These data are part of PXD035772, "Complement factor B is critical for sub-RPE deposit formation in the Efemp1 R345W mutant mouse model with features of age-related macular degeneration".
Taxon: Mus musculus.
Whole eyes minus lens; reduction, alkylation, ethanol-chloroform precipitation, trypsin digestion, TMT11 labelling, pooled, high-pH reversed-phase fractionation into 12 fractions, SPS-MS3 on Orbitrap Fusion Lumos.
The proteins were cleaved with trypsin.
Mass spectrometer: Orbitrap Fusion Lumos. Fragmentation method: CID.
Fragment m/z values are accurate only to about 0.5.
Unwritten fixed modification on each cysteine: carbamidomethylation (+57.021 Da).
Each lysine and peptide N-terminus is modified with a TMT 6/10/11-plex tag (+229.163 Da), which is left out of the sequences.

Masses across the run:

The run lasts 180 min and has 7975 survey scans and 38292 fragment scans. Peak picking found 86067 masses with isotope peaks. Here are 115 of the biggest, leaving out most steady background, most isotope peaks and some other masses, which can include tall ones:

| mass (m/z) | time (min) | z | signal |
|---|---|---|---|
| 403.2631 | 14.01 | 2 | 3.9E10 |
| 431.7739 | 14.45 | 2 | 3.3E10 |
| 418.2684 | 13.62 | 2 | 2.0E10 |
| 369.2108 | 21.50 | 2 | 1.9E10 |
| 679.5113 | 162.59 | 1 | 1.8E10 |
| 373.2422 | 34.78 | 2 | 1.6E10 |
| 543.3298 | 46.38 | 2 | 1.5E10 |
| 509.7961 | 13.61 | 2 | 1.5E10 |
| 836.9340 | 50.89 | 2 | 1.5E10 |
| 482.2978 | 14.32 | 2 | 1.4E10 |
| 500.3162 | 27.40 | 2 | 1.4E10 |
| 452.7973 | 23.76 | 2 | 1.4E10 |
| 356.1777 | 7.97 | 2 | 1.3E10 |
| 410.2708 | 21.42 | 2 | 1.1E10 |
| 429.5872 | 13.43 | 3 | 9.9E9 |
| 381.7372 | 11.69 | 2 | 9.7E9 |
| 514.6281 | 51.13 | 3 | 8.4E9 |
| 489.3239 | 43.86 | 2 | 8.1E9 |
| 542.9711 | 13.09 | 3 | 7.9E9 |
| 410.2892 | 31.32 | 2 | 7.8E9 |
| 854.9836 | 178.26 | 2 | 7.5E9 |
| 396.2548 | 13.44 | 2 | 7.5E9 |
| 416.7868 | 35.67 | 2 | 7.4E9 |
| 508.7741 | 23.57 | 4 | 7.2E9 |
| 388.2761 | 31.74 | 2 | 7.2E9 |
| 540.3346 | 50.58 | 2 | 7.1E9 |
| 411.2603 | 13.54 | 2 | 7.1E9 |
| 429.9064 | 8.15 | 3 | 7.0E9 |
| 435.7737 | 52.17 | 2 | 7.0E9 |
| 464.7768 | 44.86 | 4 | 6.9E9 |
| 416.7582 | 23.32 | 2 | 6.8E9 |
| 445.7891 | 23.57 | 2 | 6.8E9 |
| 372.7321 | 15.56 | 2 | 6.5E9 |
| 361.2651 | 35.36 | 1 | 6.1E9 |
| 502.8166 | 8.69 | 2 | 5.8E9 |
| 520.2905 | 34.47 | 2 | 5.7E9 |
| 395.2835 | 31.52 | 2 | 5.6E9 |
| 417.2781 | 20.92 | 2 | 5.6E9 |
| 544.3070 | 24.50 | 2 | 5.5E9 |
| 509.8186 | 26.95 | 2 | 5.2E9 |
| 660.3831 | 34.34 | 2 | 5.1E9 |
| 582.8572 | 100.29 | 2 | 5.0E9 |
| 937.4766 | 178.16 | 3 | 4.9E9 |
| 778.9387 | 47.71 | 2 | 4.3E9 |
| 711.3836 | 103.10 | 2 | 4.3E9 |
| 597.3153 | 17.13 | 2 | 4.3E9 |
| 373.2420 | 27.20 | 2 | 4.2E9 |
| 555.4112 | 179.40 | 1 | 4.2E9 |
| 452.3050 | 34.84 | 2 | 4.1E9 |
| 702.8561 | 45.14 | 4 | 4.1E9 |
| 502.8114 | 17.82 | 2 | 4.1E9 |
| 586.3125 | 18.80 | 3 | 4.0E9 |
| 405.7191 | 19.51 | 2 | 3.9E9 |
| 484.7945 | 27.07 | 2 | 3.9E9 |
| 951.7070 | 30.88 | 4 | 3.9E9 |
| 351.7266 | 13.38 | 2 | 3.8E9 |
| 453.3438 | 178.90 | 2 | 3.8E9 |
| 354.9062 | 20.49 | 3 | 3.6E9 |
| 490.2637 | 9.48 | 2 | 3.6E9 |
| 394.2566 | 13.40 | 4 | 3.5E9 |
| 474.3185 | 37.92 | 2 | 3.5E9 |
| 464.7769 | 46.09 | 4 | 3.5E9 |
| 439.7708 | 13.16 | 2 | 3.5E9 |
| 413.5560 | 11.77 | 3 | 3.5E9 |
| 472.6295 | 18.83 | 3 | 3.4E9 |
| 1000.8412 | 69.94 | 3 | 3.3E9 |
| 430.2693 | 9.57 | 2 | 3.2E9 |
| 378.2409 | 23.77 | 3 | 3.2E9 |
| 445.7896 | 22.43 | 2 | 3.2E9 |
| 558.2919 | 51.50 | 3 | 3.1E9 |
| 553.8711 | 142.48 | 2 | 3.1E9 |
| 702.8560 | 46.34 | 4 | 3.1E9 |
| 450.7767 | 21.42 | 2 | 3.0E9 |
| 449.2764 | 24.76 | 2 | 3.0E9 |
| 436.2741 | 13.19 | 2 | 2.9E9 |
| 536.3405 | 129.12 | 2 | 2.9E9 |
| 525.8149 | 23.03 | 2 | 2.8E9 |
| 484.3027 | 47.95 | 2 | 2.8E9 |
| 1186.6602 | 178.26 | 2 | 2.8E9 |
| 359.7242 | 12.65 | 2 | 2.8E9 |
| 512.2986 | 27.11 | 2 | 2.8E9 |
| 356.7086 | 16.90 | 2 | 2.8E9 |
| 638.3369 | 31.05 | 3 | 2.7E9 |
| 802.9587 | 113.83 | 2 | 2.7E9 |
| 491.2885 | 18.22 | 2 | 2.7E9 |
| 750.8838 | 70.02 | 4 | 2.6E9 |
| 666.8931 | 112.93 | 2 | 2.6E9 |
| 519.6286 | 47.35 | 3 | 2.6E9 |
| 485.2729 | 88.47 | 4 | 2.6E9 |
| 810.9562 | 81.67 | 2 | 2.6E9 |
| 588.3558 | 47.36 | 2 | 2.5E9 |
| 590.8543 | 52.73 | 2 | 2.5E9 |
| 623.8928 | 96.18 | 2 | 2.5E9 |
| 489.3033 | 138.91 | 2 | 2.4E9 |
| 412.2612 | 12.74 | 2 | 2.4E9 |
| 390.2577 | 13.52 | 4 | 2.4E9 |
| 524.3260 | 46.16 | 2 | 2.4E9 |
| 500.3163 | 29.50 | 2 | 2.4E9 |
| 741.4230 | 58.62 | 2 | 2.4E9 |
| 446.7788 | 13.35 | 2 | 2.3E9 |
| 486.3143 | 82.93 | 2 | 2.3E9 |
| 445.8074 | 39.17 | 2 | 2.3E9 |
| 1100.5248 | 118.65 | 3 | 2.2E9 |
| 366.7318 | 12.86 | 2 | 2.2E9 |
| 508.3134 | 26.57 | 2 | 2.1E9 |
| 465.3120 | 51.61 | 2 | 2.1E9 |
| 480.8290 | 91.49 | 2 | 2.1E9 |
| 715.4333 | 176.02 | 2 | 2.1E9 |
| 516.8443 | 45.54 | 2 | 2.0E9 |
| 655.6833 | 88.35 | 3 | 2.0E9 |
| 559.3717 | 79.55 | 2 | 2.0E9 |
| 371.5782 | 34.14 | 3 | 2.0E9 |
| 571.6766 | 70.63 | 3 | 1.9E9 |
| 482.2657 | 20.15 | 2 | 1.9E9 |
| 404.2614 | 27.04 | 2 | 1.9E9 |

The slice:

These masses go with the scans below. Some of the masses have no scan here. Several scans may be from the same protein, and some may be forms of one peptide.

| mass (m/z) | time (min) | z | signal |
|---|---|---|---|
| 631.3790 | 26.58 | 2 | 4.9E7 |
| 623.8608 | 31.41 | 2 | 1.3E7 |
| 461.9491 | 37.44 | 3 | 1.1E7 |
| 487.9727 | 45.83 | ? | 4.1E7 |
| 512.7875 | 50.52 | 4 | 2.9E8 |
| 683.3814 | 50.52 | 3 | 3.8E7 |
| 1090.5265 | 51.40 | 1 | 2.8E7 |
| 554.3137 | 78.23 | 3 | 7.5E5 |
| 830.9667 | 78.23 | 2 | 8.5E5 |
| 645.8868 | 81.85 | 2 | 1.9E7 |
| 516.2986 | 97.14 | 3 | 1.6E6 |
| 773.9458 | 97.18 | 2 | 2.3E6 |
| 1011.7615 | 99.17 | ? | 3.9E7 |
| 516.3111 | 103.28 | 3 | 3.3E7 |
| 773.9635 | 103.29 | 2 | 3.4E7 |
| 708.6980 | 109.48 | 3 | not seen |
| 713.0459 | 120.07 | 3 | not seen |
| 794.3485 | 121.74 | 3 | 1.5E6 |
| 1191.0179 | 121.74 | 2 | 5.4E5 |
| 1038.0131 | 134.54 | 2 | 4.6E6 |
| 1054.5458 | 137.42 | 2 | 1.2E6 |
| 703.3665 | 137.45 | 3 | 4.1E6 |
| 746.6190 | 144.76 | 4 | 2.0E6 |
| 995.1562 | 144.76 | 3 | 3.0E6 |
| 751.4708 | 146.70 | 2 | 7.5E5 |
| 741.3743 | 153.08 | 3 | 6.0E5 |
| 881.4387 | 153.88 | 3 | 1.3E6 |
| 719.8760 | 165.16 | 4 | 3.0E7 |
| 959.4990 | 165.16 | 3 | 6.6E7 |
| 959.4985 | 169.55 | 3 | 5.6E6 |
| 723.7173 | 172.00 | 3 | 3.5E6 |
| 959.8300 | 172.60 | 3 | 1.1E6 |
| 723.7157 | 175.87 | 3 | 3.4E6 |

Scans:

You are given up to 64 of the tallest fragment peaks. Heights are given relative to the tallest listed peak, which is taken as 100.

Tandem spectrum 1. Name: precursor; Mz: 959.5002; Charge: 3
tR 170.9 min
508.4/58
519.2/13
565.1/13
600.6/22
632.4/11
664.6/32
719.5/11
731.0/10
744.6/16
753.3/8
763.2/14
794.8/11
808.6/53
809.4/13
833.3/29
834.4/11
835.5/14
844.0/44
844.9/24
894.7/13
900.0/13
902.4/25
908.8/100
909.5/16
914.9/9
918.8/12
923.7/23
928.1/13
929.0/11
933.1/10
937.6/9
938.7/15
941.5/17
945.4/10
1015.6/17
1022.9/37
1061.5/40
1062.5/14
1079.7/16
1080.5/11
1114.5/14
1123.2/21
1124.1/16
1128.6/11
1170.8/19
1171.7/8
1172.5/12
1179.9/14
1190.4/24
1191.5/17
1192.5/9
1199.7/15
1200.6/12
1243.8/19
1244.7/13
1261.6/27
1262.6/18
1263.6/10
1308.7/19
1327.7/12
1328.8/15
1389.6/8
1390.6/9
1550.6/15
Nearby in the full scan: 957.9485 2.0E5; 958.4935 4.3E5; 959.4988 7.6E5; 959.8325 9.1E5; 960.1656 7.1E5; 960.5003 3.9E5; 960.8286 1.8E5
Fragment matches: 519.2: y4, 632.4: y5 +I, 719.5: y6 +S, 833.3: y7 +N, 1061.5: y9 +VE, 1190.4: y10 +E, 1261.6: y11 +A, 1389.6: y12 +Q, 1015.6: b5, 508.4: b5^2, 1128.6: b6 +L, 565.1: b6^2, 1199.7: b7 +A, 600.6: b7^2, 1327.7: b8 +Q, 664.6: b8^2, 744.6: b9^2 +C, 808.6: b10^2 +Q, 844.0: b11^2 +A, 908.8: b12^2 +E, 1022.9: b14^2 +VE, 1079.7: b15^2 +N, 1123.2: b16^2 +S, 1179.9: b17^2 +I, 1243.8: b18^2 +Q, 945.4: y8-NH3, 1170.8: b17-H2O^2, 834.4: y7+i, 1062.5: y9+i, 1191.5: y10+i, 1200.6: b7+i, 1262.6: y11+i
Leading candidate: KLEADLAQCQAEVENSIQESR, probability 0.99
Source protein: Myosin, heavy polypeptide 13, skeletal muscle (Myh13, B1AR69)

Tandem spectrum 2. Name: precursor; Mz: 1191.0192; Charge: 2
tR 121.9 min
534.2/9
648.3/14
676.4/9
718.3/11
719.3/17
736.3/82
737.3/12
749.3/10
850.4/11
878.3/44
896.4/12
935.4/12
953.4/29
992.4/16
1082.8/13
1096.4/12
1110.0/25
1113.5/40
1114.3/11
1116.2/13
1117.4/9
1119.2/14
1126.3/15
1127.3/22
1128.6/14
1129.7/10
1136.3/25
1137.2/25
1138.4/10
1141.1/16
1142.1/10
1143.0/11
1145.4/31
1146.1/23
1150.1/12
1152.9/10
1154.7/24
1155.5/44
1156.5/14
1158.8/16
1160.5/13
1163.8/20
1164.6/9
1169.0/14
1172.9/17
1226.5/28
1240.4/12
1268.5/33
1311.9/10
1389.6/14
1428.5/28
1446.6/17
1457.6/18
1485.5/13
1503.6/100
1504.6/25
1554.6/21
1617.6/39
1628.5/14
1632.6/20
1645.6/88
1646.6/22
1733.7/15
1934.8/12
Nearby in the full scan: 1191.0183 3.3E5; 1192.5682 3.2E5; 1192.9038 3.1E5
Fragment matches: 736.3: y6, 896.4: y7 +C, 953.4: y8 +G, 1113.5: y9 +C, 1226.5: y10 +L, 1389.6: y11 +Y, 1446.6: y12 +G, 1503.6: y13 +G, 1632.6: y14 +E, 1733.7: y15 +T, 1934.8: y17 +SN, 534.2: b3 +GCS, 648.3: b4 +N, 749.3: b5 +T, 878.3: b6 +E, 935.4: b7 +G, 992.4: b8 +G, 1155.5: b9 +Y, 1268.5: b10 +L, 1428.5: b11 +C, 1485.5: b12 +G, 1645.6: b13 +C, 718.3: y6-H2O, 719.3: y6-NH3, 1096.4: y9-NH3, 1138.4: b9-NH3, 1628.5: b13-NH3, 850.4: a6, 1457.6: a12, 1617.6: a13, 737.3: y6+i, 1114.3: y9+i, 1156.5: b9+i, 1504.6: y13+i, 1646.6: b13+i
Leading candidate: GCSNTEGGYLCGCPPGYFR, probability 0.99
Source protein: Fibrillin-1 (Fbn1, Q61554) (or a close relative)

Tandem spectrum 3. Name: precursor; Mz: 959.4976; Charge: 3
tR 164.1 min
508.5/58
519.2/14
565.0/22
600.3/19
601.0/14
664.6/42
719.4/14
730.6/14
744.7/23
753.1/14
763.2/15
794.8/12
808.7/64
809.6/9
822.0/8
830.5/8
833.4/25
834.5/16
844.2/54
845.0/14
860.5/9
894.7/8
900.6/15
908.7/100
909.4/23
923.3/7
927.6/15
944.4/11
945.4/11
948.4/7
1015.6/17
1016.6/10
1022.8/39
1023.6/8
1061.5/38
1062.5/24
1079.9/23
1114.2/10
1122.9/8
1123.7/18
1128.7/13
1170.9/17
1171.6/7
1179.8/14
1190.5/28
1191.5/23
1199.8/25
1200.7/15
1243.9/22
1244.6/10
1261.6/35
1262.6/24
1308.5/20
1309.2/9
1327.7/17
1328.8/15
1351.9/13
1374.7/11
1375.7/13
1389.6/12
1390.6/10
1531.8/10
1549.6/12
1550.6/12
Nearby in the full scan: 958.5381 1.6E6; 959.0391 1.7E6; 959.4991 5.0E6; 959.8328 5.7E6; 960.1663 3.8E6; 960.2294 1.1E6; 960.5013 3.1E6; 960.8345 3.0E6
The same precursor as scan 1, but 7 min earlier. Shared peaks include scan 1's b18^2, y4, y6, y7, y9, y10, y11 and y12.
Fragment matches: 519.2: y4, 719.4: y6 +SI, 833.4: y7 +N, 1061.5: y9 +VE, 1190.5: y10 +E, 1261.6: y11 +A, 1389.6: y12 +Q, 1549.6: y13 +C, 900.6: b4, 1015.6: b5 +D, 508.5: b5^2, 1128.7: b6 +L, 565.0: b6^2, 1199.8: b7 +A, 600.3: b7^2, 1327.7: b8 +Q, 664.6: b8^2, 744.7: b9^2 +C, 808.7: b10^2 +Q, 844.2: b11^2 +A, 908.7: b12^2 +E, 1022.8: b14^2 +VE, 1122.9: b16^2 +NS, 1179.8: b17^2 +I, 1243.9: b18^2 +Q, 1308.5: b19^2 +E, 1351.9: b20^2 +S, 830.5: y14-H2O^2, 1114.2: b16-H2O^2, 1079.9: b15^2 or y19-H2O^2, 834.5: y7+i, 1016.6: b5+i, 1062.5: y9+i, 1191.5: y10+i, 1200.7: b7+i, 1262.6: y11+i, 1328.8: b8+i, 1390.6: y12+i, 1550.6: y13+i
Leading candidate: KLEADLAQCQAEVENSIQESR, probability 0.99
Source protein: Myosin, heavy polypeptide 13, skeletal muscle (Myh13, B1AR69)

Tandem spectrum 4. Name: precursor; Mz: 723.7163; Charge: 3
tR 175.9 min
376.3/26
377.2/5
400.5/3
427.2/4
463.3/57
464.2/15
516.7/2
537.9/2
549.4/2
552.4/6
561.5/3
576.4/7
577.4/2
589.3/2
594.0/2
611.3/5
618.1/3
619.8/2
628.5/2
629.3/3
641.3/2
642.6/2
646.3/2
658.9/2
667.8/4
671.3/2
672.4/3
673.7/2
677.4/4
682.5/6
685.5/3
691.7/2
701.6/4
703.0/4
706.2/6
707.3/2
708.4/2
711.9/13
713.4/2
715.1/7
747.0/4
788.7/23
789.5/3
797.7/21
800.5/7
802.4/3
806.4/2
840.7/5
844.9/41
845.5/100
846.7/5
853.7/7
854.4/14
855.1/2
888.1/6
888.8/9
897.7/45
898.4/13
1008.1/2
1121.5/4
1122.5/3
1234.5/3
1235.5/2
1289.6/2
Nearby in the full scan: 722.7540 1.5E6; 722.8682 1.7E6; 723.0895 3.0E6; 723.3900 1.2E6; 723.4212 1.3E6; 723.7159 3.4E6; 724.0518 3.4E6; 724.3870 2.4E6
Fragment matches: 376.3: y1 +K, 463.3: y2 +S, 576.4: y3 +I, 677.4: y4 +T, 806.4: y5 +E, 802.4: b5, 1121.5: b8 +M[Oxidation]TA, 1234.5: b9 +L, 682.5: b10^2 +E, 747.0: b11^2 +E, 797.7: b12^2 +T, 854.4: b13^2 +I, 897.7: b14^2 +S, 844.9: b13-H2O^2, 888.8: b14-H2O^2 or b14-NH3^2, 377.2: y1+i, 464.2: y2+i, 577.4: y3+i, 1122.5: b8+i, 1235.5: b9+i
Leading candidate: NLSEEM[Oxidation]TALEETISK, probability 0.99
Source protein: Myosin, heavy polypeptide 13, skeletal muscle (Myh13, B1AR69)

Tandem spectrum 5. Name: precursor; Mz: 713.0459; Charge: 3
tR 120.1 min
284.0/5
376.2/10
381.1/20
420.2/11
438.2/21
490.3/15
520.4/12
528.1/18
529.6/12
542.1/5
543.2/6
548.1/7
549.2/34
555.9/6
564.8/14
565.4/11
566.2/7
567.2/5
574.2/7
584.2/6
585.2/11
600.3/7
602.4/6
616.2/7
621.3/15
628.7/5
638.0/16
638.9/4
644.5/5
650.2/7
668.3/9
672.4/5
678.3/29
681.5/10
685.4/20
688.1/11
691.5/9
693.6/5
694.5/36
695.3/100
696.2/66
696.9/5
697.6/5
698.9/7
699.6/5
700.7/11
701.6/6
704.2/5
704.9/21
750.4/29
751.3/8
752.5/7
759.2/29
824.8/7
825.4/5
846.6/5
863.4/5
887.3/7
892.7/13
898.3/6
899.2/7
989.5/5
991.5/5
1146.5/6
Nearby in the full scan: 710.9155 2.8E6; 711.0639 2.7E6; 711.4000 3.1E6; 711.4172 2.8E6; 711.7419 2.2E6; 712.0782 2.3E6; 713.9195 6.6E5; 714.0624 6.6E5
Fragment matches: 376.2: y1 +K, 490.3: y2 +N, 621.3: y3 +M, 863.4: y5 +IE, 991.5: y6 +Q, 672.4: b4, 887.3: b7 +SGA, 1146.5: b10 +TSA, 638.0: b11^2 +Q, 694.5: b12^2 +I, 564.8: b10-H2O^2, 685.4: b12-H2O^2, 759.2: b13^2 or b5
Leading candidate: LEEASGATSAQIEMNK, probability 0.90
Source protein: Myosin, heavy polypeptide 13, skeletal muscle (Myh13, B1AR69)

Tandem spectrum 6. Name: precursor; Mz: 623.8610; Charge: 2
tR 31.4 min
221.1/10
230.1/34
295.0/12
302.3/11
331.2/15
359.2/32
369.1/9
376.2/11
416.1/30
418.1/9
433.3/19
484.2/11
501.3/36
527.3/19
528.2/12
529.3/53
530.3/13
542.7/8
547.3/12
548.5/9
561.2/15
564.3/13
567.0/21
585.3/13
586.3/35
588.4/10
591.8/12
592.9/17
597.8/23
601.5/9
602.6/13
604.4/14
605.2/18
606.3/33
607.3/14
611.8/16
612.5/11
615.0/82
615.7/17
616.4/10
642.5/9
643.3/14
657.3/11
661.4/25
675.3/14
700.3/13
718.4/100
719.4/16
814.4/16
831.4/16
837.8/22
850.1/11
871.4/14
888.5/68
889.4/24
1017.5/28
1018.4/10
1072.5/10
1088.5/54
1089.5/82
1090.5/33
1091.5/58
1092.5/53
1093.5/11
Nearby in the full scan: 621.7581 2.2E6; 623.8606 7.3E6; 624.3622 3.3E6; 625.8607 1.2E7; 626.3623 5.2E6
Fragment matches: 376.2: y1 +K, 433.3: y2 +G, 547.3: y3 +N, 604.4: y4 +G, 661.4: y5 +G, 718.4: y6 +G, 831.4: y7 +I, 888.5: y8 +G, 359.2: b1 +E, 416.1: b2 +G, 529.3: b3 +I, 586.3: b4 +G, 643.3: b5 +G, 814.4: b7 +GN, 871.4: b8 +G, 331.2: a1, 501.3: a3, 615.0: prec-H2O^2, 719.4: y6+i, 889.4: y8+i
Leading candidate: EGIGGGNGK, probability 0.99
Source protein: ATP-dependent RNA helicase DDX42 (Ddx42, Q810A7)

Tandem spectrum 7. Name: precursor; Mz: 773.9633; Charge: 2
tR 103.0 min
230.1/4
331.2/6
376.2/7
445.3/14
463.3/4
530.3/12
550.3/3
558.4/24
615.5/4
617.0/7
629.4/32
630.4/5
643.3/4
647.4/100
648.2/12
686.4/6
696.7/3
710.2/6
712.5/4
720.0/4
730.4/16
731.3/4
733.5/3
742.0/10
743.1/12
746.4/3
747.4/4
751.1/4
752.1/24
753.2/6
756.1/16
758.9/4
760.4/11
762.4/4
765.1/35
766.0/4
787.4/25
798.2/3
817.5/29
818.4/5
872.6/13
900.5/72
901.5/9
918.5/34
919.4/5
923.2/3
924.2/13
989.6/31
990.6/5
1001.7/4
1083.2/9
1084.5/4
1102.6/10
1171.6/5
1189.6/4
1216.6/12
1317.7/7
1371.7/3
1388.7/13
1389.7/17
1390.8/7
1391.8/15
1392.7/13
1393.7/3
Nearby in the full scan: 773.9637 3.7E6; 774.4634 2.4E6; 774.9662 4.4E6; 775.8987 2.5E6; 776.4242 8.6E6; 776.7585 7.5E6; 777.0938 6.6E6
Fragment matches: 376.2: y1 +K, 463.3: y2 +S, 550.3: y3 +S, 647.4: y4 +P, 760.4: y5 +L, 817.5: y6 +G, 918.5: y7 +T, 989.6: y8 +A, 1102.6: y9 +L, 1216.6: y10 +N, 331.2: b1 +T, 445.3: b2 +N, 558.4: b3 +L, 629.4: b4 +A, 730.4: b5 +T, 787.4: b6 +G, 900.5: b7 +L, 1084.5: b9 +PS, 1171.6: b10 +S, 712.5: b5-H2O, 530.3: a3, 765.1: prec-H2O^2, 648.2: y4+i, 731.3: b5+i, 818.4: y6+i, 919.4: y7+i, 990.6: y8+i
Leading candidate: TNLATGLPSSK, probability 0.99
Source protein: Transmembrane protein 230 (Tmem230, Q8CIB6)

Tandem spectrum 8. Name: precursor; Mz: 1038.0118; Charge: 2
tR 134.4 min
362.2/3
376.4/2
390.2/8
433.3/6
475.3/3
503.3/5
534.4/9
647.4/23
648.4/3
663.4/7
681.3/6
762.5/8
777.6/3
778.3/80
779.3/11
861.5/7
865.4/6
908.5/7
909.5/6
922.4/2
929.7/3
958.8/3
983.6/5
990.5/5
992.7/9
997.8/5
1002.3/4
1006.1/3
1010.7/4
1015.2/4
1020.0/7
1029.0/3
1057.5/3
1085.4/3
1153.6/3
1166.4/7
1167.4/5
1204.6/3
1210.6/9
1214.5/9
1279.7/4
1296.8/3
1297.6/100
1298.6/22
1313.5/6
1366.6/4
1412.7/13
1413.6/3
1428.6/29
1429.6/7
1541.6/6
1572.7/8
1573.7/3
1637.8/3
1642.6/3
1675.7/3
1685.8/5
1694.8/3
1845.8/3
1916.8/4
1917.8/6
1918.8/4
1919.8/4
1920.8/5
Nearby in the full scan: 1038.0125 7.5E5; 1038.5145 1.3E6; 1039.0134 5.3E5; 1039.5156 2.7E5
Fragment matches: 376.4: y1 +K, 433.3: y2 +G, 534.4: y3 +T, 647.4: y4 +I, 762.5: y5 +D, 861.5: y6 +V, 990.5: y7 +E, 1153.6: y8 +Y, 1210.6: y9 +G, 1297.6: y10 +S, 1412.7: y11 +N[Deamidated], 1572.7: y12 +C, 1685.8: y13 +I, 390.2: b1 +C, 503.3: b2 +I, 663.4: b3 +C, 778.3: b4 +N[Deamidated], 865.4: b5 +S, 922.4: b6 +G, 1085.4: b7 +Y, 1214.5: b8 +E, 1313.5: b9 +V, 1428.6: b10 +D, 1541.6: b11 +I, 1642.6: b12 +T, 1279.7: y10-H2O, 362.2: a1, 475.3: a2, 1057.5: a7, 1029.0: prec-H2O^2, 648.4: y4+i, 779.3: b4+i, 1298.6: y10+i, 1413.6: y11+i, 1429.6: b10+i, 1573.7: y12+i
Leading candidate: CICN[Deamidated]SGYEVDITGK, probability 0.99
Source protein: Fibrillin-1 (Fbn1, Q61554)

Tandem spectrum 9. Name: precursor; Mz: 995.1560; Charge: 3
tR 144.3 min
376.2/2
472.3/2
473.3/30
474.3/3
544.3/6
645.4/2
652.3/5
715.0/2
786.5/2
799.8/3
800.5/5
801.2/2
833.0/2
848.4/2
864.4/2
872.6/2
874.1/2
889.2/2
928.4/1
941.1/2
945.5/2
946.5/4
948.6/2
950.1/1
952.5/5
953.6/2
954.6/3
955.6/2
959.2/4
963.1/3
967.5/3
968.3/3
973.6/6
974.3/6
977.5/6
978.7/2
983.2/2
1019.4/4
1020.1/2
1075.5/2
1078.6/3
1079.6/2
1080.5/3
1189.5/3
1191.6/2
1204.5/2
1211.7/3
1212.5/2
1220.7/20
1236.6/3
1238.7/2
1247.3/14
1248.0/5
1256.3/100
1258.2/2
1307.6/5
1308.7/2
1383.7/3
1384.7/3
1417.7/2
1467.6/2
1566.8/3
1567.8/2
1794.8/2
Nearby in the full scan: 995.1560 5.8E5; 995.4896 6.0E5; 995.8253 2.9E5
Fragment matches: 376.2: y1 +K, 473.3: y2 +P, 544.3: y3 +A, 786.5: y5 +NQ, 946.5: y6 +C, 1075.5: y7 +E, 1189.5: y8 +N, 1417.7: y10 +DL, 652.3: b4, 864.4: b6 +PD, 977.5: b7 +I, 1078.6: b8 +T, 1236.6: b10 +GT, 1307.6: b11 +A, 1467.6: b12 +C, 1566.8: b13 +V, 1794.8: b15 +DL, 1220.7: b20^2, 1256.3: b21^2 +A, 1211.7: b20-H2O^2, 1247.3: b21-H2O^2, 474.3: y2+i, 978.7: b7+i, 1079.6: b8+i, 1308.7: b11+i, 1567.8: b13+i
Leading candidate: TGYTPDITGTACVDLNECNQAPK, probability 0.99
Source protein: Fibrillin-1 (Fbn1, Q61554)

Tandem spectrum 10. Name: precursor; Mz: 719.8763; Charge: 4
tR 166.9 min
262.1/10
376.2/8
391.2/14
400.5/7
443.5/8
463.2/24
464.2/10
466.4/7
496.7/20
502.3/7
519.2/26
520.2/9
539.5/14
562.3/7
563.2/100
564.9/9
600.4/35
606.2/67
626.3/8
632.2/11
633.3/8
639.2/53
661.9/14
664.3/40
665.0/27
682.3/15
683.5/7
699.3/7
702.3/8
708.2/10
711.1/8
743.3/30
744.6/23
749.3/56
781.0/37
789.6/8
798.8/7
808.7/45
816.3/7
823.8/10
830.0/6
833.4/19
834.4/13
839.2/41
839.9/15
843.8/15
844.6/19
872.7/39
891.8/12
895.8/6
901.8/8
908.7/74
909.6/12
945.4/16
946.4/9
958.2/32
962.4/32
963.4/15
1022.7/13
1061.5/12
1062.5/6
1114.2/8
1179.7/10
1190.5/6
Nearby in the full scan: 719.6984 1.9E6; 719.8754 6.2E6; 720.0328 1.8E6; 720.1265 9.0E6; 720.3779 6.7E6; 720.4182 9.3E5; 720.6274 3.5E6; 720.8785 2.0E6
Same neutral mass as scan 1, in a different charge state, but 4 min earlier. Recurring here: scan 1's b12^2, b14^2, b17^2, y4, y5, y7, y9 and y10.
Fragment matches: 262.1: y2 +SR, 391.2: y3 +E, 519.2: y4 +Q, 632.2: y5 +I, 833.4: y7 +NS, 962.4: y8 +E, 1061.5: y9 +V, 1190.5: y10 +E, 839.2: y14^2, 564.9: b6^2, 600.4: b7^2 +A, 664.3: b8^2 +Q, 744.6: b9^2 +C, 808.7: b10^2 +Q, 843.8: b11^2 +A, 908.7: b12^2 +E, 958.2: b13^2 +V, 1022.7: b14^2 +E, 1179.7: b17^2 +NSI, 502.3: y4-NH3, 702.3: y6-NH3, 816.3: y7-NH3, 945.4: y8-NH3, 1114.2: b16-H2O^2, 520.2: y4+i, 946.4: y8-NH3+i, 963.4: y8+i, 1062.5: y9+i
Leading candidate: KLEADLAQCQAEVENSIQESR, probability 0.99
Source protein: Myosin, heavy polypeptide 13, skeletal muscle (Myh13, B1AR69)

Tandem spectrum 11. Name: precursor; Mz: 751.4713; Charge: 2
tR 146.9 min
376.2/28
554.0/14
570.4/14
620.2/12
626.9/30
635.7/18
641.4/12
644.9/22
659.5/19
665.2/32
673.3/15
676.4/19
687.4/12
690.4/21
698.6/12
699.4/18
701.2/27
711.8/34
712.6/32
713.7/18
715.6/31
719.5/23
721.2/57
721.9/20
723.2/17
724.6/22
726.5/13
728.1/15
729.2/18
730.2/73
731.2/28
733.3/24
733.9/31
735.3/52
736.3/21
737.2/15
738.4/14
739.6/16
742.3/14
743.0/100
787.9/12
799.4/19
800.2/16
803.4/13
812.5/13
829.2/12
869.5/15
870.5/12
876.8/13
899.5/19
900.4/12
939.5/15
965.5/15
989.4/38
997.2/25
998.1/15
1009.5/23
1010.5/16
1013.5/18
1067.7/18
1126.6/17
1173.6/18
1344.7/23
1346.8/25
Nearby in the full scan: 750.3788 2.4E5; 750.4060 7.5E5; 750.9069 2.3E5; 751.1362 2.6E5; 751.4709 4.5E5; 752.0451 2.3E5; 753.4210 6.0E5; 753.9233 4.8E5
Fragment matches: 376.2: y1 +K, 690.4: y4 +SQV, 803.4: y5 +L, 1173.6: y8 +QLE, 570.4: b3 +VQL, 699.4: b4 +E, 812.5: b5 +L, 899.5: b6 +S, 1126.6: b8 +QV, 743.0: prec-H2O^2, 900.4: b6+i
Leading candidate: VQLELSQVK, probability 0.99
Source protein: Myosin, heavy polypeptide 13, skeletal muscle (Myh13, B1AR69)

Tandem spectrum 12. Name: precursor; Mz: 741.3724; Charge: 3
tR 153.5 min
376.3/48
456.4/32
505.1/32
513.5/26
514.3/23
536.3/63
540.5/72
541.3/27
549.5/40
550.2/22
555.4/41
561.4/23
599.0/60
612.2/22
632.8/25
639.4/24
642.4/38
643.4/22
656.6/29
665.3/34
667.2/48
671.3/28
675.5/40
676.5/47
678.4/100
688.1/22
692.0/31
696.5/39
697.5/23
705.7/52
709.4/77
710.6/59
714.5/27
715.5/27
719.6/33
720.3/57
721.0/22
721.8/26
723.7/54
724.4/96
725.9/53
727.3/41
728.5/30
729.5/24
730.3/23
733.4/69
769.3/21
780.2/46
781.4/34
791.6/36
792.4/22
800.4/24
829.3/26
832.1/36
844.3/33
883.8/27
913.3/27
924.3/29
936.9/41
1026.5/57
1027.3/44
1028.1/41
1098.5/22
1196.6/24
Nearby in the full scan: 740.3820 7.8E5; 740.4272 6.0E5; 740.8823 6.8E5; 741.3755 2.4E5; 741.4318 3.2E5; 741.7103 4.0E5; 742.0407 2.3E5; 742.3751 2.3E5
Fragment matches: 376.3: y1 +K, 536.3: y2 +C, 665.3: y3 +E, 780.2: y4 +D, 642.4: y9^2, 883.8: y14^2, 555.4: b3 +IIV, 709.4: b5 +GP, 549.5: b9^2, 1196.6: b10 +V, 656.6: b11^2 +D, 721.8: b12^2 +M, 844.3: b14^2 +DE, 924.3: b15^2 +C, 456.4: b2 or y5^2, 599.0: b10^2 or y8^2, 1026.5: b8 or y6
Leading candidate: IIVGPDDSAVDMDECK, probability 0.99
Source protein: Fibrillin-1 (Fbn1, Q61554)

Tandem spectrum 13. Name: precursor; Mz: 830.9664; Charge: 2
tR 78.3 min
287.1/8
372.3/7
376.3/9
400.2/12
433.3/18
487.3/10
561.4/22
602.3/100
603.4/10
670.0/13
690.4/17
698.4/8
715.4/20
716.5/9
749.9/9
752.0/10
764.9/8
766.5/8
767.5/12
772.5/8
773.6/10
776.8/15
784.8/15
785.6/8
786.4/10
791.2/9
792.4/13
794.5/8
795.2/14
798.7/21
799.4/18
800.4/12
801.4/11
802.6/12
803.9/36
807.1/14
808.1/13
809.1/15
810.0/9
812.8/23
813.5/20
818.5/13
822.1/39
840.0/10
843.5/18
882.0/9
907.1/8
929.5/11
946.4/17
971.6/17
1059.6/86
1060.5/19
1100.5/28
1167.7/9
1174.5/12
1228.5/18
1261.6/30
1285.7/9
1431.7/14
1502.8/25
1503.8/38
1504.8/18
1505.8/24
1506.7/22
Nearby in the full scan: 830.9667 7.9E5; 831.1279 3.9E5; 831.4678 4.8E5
Fragment matches: 376.3: y1 +K, 433.3: y2 +G, 561.4: y3 +Q, 690.4: y4 +E, 818.5: y5 +Q, 946.4: y6 +Q, 1059.6: y7 +L, 1174.5: y8 +D, 1261.6: y9 +S, 287.1: b1 +G, 400.2: b2 +I, 487.3: b3 +S, 602.3: b4 +D, 715.4: b5 +L, 843.5: b6 +Q, 971.6: b7 +Q, 1100.5: b8 +E, 1228.5: b9 +Q, 1285.7: b10 +G, 929.5: y6-NH3, 698.4: b5-NH3, 372.3: a2, 822.1: prec-H2O^2, 603.4: b4+i, 716.5: b5+i, 1060.5: y7+i
Leading candidate: GISDLQQEQGK, probability 0.99
Source protein: Protein FAM135A (Fam135a, Q6NS59)

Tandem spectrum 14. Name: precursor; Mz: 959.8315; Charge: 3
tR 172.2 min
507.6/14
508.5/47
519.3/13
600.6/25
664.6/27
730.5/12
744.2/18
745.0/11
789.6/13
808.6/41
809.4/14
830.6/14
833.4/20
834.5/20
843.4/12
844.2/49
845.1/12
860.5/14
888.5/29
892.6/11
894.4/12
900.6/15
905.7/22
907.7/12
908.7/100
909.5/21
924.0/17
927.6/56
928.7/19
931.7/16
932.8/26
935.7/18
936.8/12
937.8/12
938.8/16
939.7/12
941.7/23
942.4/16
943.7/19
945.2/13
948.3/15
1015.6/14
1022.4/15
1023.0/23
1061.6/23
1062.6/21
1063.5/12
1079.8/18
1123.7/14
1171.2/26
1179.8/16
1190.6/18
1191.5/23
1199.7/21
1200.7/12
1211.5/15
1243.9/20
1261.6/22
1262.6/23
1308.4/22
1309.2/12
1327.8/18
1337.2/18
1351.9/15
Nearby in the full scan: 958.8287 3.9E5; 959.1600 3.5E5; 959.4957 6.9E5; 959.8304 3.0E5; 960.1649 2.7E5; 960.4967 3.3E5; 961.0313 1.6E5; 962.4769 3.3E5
Fragment matches: 519.3: y4, 833.4: y7 +NSI, 1061.6: y9 +VE, 1190.6: y10 +E, 1261.6: y11 +A, 931.7: y16^2, 900.6: b4, 1015.6: b5 +D, 508.5: b5^2, 1199.7: b7 +LA, 600.6: b7^2, 1327.8: b8 +Q, 664.6: b8^2, 808.6: b10^2 +CQ, 844.2: b11^2 +A, 908.7: b12^2 +E, 1079.8: b15^2 +VEN, 1179.8: b17^2 +SI, 1243.9: b18^2 +Q, 1308.4: b19^2 +E, 1351.9: b20^2 +S, 1200.7: b7+i
Leading candidate: KLEADLAQCQAEVENSIQESR at M+1, probability 0.85
Source protein: Myosin, heavy polypeptide 13, skeletal muscle (Myh13, B1AR69)

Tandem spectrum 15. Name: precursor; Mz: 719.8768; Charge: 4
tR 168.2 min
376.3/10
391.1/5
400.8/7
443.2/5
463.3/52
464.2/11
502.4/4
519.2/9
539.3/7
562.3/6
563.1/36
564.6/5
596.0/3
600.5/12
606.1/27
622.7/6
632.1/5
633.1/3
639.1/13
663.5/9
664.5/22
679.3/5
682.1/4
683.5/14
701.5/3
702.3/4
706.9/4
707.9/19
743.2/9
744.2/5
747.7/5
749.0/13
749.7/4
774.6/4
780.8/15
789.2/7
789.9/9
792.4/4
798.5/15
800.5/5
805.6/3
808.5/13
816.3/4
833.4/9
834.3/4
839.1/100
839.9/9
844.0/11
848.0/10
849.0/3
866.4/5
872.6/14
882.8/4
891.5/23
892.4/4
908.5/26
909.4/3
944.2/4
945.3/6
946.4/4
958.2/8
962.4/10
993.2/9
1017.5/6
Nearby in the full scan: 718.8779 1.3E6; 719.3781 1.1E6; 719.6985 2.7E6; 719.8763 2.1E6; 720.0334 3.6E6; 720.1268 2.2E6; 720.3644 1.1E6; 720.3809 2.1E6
Same neutral mass as scan 1, at another charge, but 3 min earlier. Recurring here: that scan's b7^2, b8^2, b10^2, b11^2, b12^2, y4 and y7.
Fragment matches: 391.1: y3 +ESR, 519.2: y4 +Q, 833.4: y7 +NSI, 962.4: y8 +E, 839.1: y14^2, 600.5: b7^2, 664.5: b8^2 +Q, 808.5: b10^2 +CQ, 844.0: b11^2 +A, 908.5: b12^2 +E, 958.2: b13^2 +V, 683.5: b2-NH3, 872.6: a4, 834.3: y7+i
Leading candidate: KLEADLAQCQAEVENSIQESR, probability 0.99
Source protein: Myosin, heavy polypeptide 13, skeletal muscle (Myh13, B1AR69)

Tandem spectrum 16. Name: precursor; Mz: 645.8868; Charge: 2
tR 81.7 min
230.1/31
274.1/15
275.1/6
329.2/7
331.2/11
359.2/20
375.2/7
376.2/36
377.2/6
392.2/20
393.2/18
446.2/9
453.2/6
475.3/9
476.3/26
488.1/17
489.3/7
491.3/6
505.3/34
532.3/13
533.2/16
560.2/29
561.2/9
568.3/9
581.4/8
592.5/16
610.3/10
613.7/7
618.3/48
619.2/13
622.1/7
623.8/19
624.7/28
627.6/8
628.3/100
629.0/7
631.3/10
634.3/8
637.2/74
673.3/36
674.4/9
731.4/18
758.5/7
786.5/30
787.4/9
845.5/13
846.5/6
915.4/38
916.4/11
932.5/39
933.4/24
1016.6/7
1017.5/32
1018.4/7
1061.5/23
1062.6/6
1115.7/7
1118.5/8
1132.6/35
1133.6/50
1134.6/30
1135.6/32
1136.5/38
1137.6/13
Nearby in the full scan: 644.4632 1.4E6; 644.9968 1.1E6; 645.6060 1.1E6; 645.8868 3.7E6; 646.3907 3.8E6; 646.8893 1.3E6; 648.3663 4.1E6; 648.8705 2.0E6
Fragment matches: 376.2: y1 +K, 505.3: y2 +E, 618.3: y3 +I, 731.4: y4 +L, 845.5: y5 +N, 932.5: y6 +S, 359.2: b1 +E, 446.2: b2 +S, 560.2: b3 +N, 673.3: b4 +L, 786.5: b5 +I, 915.4: b6 +E, 488.1: y2-NH3, 331.2: a1, 532.3: a3, 758.5: a5, 637.2: prec-H2O^2, 377.2: y1+i, 489.3: y2-NH3+i, 561.2: b3+i, 619.2: y3+i, 674.4: b4+i, 787.4: b5+i, 846.5: y5+i, 916.4: b6+i, 933.4: y6+i
Leading candidate: ESNLIEK, probability 0.99
Source protein: Metaxin (Mtx3, D3YTP3)

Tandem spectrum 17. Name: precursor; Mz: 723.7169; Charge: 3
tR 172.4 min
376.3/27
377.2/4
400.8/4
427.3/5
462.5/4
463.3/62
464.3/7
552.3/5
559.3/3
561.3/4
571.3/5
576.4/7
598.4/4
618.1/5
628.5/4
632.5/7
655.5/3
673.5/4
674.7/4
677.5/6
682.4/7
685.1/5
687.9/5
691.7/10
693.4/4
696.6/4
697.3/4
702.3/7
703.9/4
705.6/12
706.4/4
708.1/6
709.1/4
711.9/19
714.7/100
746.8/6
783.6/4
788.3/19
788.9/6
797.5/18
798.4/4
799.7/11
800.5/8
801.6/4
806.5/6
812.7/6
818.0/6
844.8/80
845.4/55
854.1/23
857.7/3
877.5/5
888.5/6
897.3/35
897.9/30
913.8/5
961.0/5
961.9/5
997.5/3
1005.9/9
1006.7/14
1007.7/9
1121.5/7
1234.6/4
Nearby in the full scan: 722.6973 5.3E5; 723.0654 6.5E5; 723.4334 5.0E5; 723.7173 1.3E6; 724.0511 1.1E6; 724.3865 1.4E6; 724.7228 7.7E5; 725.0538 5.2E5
Same precursor as scan 4, but 3 min earlier. Shared peaks include that scan's b12^2, b13^2, b14^2, y1, y2, y3, y4 and y5.
Fragment matches: 376.3: y1 +K, 463.3: y2 +S, 576.4: y3 +I, 677.5: y4 +T, 806.5: y5 +E, 1121.5: b8, 561.3: b8^2, 1234.6: b9 +L, 682.4: b10^2 +E, 797.5: b12^2 +ET, 854.1: b13^2 +I, 897.3: b14^2 +S, 844.8: b13-H2O^2, 788.3: b12-H2O^2 or y5-H2O, 377.2: y1+i, 464.3: y2+i
Leading candidate: NLSEEM[Oxidation]TALEETISK, probability 0.99
Source protein: Myosin, heavy polypeptide 13, skeletal muscle (Myh13, B1AR69)

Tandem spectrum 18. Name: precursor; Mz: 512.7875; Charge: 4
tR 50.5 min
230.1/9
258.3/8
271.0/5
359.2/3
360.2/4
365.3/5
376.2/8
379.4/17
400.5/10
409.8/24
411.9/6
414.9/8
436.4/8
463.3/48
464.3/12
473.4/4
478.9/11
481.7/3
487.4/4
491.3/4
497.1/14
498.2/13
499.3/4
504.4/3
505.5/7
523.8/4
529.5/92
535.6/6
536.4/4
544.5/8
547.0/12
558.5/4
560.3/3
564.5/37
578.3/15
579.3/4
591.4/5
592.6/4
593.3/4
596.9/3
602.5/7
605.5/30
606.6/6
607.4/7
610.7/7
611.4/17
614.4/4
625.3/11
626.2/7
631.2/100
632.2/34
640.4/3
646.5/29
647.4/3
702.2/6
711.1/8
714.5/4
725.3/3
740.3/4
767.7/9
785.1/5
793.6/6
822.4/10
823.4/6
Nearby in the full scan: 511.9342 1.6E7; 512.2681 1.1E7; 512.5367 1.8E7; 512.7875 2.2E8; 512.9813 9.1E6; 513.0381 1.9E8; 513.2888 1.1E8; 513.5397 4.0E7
Fragment matches: 376.2: y1 +K, 463.3: y2 +S, 578.3: y3 +D, 725.3: y4 +F, 822.4: y5 +P, 547.0: y7^2 +NR, 646.5: y9^2 +AQ, 767.7: y11^2 +IE, 379.4: b4^2, 478.9: b6^2 +AQ, 409.8: b8^3 +NR, 529.5: b11^3 +PFD, 560.3: y3-H2O, 464.3: y2+i, 579.3: y3+i, 823.4: y5+i
Leading candidate: ERIEAQNRPFDSK, probability 0.99
Source protein: Myosin, heavy polypeptide 13, skeletal muscle (Myh13, B1AR69)

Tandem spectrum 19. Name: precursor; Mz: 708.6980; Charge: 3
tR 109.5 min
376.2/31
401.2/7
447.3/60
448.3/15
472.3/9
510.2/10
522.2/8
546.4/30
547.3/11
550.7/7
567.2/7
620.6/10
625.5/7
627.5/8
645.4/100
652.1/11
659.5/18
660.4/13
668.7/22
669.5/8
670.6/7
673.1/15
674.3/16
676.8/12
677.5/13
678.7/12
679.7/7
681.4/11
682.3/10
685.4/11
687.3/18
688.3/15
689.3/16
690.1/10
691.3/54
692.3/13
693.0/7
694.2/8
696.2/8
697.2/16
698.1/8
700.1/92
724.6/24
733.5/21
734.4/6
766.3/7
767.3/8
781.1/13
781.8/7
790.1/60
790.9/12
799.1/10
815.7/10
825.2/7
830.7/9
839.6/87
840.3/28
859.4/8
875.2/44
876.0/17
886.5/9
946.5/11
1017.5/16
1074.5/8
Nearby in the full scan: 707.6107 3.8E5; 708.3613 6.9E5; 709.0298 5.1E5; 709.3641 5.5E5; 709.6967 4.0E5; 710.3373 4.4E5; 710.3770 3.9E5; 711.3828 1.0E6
Fragment matches: 376.2: y1 +K, 447.3: y2 +A, 546.4: y3 +V, 659.5: y4 +L, 472.3: b2 +LE, 859.4: b5 +EEE, 625.5: b8^2 +EM[Oxidation]N, 733.5: b10^2 +SE, 790.1: b11^2 +L, 839.6: b12^2 +V, 875.2: b13^2 +A, 448.3: y2+i, 547.3: y3+i
Leading candidate: LEEEEEM[Oxidation]NSELVAK, probability 0.90
Source protein: Myosin, heavy polypeptide 13, skeletal muscle (Myh13, B1AR69)

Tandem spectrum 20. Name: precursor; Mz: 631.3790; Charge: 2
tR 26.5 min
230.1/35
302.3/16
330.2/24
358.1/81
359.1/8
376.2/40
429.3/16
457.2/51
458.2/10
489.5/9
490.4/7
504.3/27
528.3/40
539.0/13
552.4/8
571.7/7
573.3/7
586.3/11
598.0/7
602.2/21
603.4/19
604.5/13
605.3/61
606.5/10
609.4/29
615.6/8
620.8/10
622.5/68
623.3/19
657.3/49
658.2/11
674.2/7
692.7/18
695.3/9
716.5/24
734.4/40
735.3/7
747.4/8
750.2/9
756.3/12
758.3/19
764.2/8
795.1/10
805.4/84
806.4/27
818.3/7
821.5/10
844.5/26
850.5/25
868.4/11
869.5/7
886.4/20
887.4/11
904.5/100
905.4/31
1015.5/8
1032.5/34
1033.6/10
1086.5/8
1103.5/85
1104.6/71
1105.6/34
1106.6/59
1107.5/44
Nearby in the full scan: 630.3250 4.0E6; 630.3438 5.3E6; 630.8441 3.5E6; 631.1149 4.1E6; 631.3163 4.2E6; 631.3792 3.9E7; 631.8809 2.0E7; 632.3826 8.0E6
Fragment matches: 376.2: y1 +K, 504.3: y2 +Q, 605.3: y3 +T, 734.4: y4 +E, 805.4: y5 +A, 904.5: y6 +V, 358.1: b1 +Q, 457.2: b2 +V, 528.3: b3 +A, 657.3: b4 +E, 758.3: b5 +T, 886.4: b6 +Q, 868.4: b6-H2O, 330.2: a1, 429.3: a2, 622.5: prec-H2O^2, 359.1: b1+i, 458.2: b2+i, 606.5: y3+i, 658.2: b4+i, 735.3: y4+i, 806.4: y5+i, 905.4: y6+i
Leading candidate: QVAETQK, probability 0.99
Source protein: Myosin, heavy polypeptide 13, skeletal muscle (Myh13, B1AR69)

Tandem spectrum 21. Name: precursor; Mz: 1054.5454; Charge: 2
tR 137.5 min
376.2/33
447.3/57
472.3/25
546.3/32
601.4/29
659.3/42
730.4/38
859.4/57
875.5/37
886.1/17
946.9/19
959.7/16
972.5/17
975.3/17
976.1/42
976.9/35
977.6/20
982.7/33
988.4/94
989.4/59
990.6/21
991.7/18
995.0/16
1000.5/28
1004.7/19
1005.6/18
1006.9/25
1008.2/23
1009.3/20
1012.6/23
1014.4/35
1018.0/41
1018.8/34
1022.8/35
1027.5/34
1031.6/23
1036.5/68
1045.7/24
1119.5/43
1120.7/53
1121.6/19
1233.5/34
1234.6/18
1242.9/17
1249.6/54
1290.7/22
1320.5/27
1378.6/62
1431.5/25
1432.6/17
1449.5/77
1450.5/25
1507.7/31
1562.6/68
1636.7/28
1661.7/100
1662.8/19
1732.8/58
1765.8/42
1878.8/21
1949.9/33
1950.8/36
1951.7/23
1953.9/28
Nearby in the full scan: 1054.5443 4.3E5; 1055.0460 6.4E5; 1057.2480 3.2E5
Compared with scan 19, the neutral mass is about 16.00 Da lighter. Shared peaks include scan 19's b2, b5, y1, y2, y3 and y4.
Fragment matches: 376.2: y1 +K, 447.3: y2 +A, 546.3: y3 +V, 659.3: y4 +L, 875.5: y6 +SE, 1120.7: y8 +MN, 1249.6: y9 +E, 1378.6: y10 +E, 1507.7: y11 +E, 1636.7: y12 +E, 1765.8: y13 +E, 472.3: b2 +LE, 601.4: b3 +E, 730.4: b4 +E, 859.4: b5 +E, 988.4: b6 +E, 1119.5: b7 +M, 1233.5: b8 +N, 1320.5: b9 +S, 1449.5: b10 +E, 1562.6: b11 +L, 1661.7: b12 +V, 1732.8: b13 +A, 972.5: y7-NH3, 1431.5: b10-H2O, 1045.7: prec-H2O^2, 1121.6: y8+i, 1234.6: b8+i, 1450.5: b10+i, 1662.8: b12+i
Leading candidate: LEEEEEMNSELVAK, probability 0.99
Source protein: Myosin, heavy polypeptide 13, skeletal muscle (Myh13, B1AR69)

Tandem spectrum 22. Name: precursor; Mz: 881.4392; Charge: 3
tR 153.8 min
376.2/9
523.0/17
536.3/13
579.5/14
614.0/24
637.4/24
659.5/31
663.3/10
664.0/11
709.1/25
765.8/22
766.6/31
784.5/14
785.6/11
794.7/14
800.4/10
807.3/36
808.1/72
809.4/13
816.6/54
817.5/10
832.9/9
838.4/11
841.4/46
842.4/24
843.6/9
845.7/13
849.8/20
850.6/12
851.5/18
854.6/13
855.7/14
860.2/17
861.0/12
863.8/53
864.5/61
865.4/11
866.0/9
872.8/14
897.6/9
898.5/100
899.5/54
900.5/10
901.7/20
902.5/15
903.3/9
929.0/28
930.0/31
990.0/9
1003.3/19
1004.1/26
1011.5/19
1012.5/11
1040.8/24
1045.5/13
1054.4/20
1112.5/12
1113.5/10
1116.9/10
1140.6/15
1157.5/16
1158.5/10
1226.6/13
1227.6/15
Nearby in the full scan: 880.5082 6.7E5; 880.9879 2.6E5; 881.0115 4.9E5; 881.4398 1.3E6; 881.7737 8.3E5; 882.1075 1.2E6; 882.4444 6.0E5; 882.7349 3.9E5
Fragment matches: 376.2: y1 +K, 536.3: y2 +C, 637.4: y3 +T, 784.5: y4 +F, 841.4: y5 +G, 898.5: y6 +G, 1011.5: y7 +I, 1112.5: y8 +T, 1226.6: y9 +N, 614.0: y9^2, 663.3: y10^2 +V, 800.4: y12^2 +LC, 897.6: b5, 523.0: b6^2 +F, 1157.5: b7 +L, 579.5: b7^2, 659.5: b8^2 +C, 709.1: b9^2 +V, 765.8: b10^2 +N, 816.6: b11^2 +T, 901.7: b13^2 +IG, 930.0: b14^2 +G, 1054.4: b16^2 +FT, 1140.6: b7-NH3, 807.3: b11-H2O^2, 842.4: y5+i, 899.5: y6+i, 1012.5: y7+i, 1113.5: y8+i, 1158.5: b7+i
Leading candidate: QHNCQFLCVNTIGGFTCK, probability 0.60; alternatively QHNCQFLCVNTLGGFTCK, probability 0.40
Leucine and isoleucine cannot be told apart here.
Source protein: Fibrillin-1 (Fbn1, Q61554) (or a close relative)

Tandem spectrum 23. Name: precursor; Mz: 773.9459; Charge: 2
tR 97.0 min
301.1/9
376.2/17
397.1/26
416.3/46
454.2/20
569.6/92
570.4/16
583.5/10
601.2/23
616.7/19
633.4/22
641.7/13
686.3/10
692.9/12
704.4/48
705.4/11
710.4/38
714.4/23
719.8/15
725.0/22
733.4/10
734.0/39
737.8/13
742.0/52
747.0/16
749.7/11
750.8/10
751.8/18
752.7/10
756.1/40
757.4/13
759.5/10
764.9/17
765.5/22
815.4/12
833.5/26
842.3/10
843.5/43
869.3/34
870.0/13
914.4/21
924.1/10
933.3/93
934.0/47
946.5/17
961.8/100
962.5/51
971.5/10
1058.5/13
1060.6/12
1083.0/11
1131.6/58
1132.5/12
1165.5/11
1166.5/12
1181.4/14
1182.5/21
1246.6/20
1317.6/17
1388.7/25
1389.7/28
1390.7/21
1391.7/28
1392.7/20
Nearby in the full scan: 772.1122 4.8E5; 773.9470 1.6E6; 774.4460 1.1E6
Fragment matches: 376.2: y1 +K, 633.4: y4 +GSL, 704.4: y5 +A, 833.5: y6 +E, 946.5: y7 +L, 1060.6: y8 +N, 1131.6: y9 +A, 1246.6: y10 +D, 301.1: b1 +A, 416.3: b2 +D, 601.2: b4 +AN, 714.4: b5 +L, 843.5: b6 +E, 914.4: b7 +A, 971.5: b8 +G, 1058.5: b9 +S, 686.3: a5 or y5-H2O, 764.9: prec-H2O^2, 705.4: y5+i, 1132.5: y9+i
Leading candidate: ADANLEAGSLK, probability 0.99
Source protein: Fibrillin-1 (Fbn1, Q61554)

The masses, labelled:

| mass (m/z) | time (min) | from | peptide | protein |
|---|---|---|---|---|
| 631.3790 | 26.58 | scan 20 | QVAETQK | Myh13 |
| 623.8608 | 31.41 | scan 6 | EGIGGGNGK | Ddx42 |
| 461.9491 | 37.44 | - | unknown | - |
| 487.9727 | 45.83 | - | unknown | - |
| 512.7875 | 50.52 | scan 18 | ERIEAQNRPFDSK | Myh13 |
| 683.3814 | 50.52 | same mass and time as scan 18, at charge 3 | ERIEAQNRPFDSK | Myh13 |
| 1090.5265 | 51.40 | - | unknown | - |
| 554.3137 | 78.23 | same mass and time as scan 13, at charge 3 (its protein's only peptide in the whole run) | GISDLQQEQGK | Fam135a (rests on one peptide) |
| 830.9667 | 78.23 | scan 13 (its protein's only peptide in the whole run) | GISDLQQEQGK | Fam135a (rests on one peptide) |
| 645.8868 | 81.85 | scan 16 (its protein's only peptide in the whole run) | ESNLIEK | Mtx3 (rests on one peptide) |
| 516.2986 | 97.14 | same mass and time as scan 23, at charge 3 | ADANLEAGSLK | Fbn1 |
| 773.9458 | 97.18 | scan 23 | ADANLEAGSLK | Fbn1 |
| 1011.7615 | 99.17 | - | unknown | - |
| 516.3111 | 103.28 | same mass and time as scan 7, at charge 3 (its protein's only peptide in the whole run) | TNLATGLPSSK | Tmem230 (rests on one peptide) |
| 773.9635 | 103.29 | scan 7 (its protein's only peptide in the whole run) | TNLATGLPSSK | Tmem230 (rests on one peptide) |
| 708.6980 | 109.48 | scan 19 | LEEEEEM[Oxidation]NSELVAK | Myh13 |
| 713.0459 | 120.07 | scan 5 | LEEASGATSAQIEMNK | Myh13 |
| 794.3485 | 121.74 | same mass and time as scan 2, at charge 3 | GCSNTEGGYLCGCPPGYFR | Fbn1 (or a close relative) |
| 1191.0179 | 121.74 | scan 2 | GCSNTEGGYLCGCPPGYFR | Fbn1 (or a close relative) |
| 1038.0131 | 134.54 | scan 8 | CICN[Deamidated]SGYEVDITGK | Fbn1 |
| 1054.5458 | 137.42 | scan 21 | LEEEEEMNSELVAK | Myh13 |
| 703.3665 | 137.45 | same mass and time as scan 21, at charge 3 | LEEEEEMNSELVAK | Myh13 |
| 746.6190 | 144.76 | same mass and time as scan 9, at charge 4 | TGYTPDITGTACVDLNECNQAPK | Fbn1 |
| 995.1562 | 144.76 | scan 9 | TGYTPDITGTACVDLNECNQAPK | Fbn1 |
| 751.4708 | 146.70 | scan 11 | VQLELSQVK | Myh13 |
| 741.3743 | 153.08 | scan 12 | IIVGPDDSAVDMDECK | Fbn1 |
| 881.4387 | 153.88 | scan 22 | QHNCQFLCVNTIGGFTCK (I or L uncertain) | Fbn1 (or a close relative) |
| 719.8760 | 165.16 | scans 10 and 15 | KLEADLAQCQAEVENSIQESR | Myh13 |
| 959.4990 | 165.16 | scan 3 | KLEADLAQCQAEVENSIQESR | Myh13 |
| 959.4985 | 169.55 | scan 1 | KLEADLAQCQAEVENSIQESR | Myh13 |
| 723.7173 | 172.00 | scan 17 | NLSEEM[Oxidation]TALEETISK | Myh13 |
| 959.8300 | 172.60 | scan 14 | KLEADLAQCQAEVENSIQESR at M+1 | Myh13 |
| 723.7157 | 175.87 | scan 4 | NLSEEM[Oxidation]TALEETISK | Myh13 |

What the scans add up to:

- Scans 1, 3, 4, 5, 10, 11, 14, 15, 17, 18, 19, 20 and 21: 7 peptides of Myosin, heavy polypeptide 13, skeletal muscle (Myh13, B1AR69). These scans cover residues 23-35, 930-943, 981-995, 1154-1169, 1565-1573, 1639-1645 and 1733-1753 of its 1938 residues.
- Scans 2, 8, 9, 12, 22 and 23: 6 peptides of Fibrillin-1 (Fbn1, Q61554). These scans cover residues 25-35, 750-763, 2119-2134, 2433-2455, 2495-2512 and 2664-2682 of its 2873 residues. 2 of the peptides could also come from a close relative.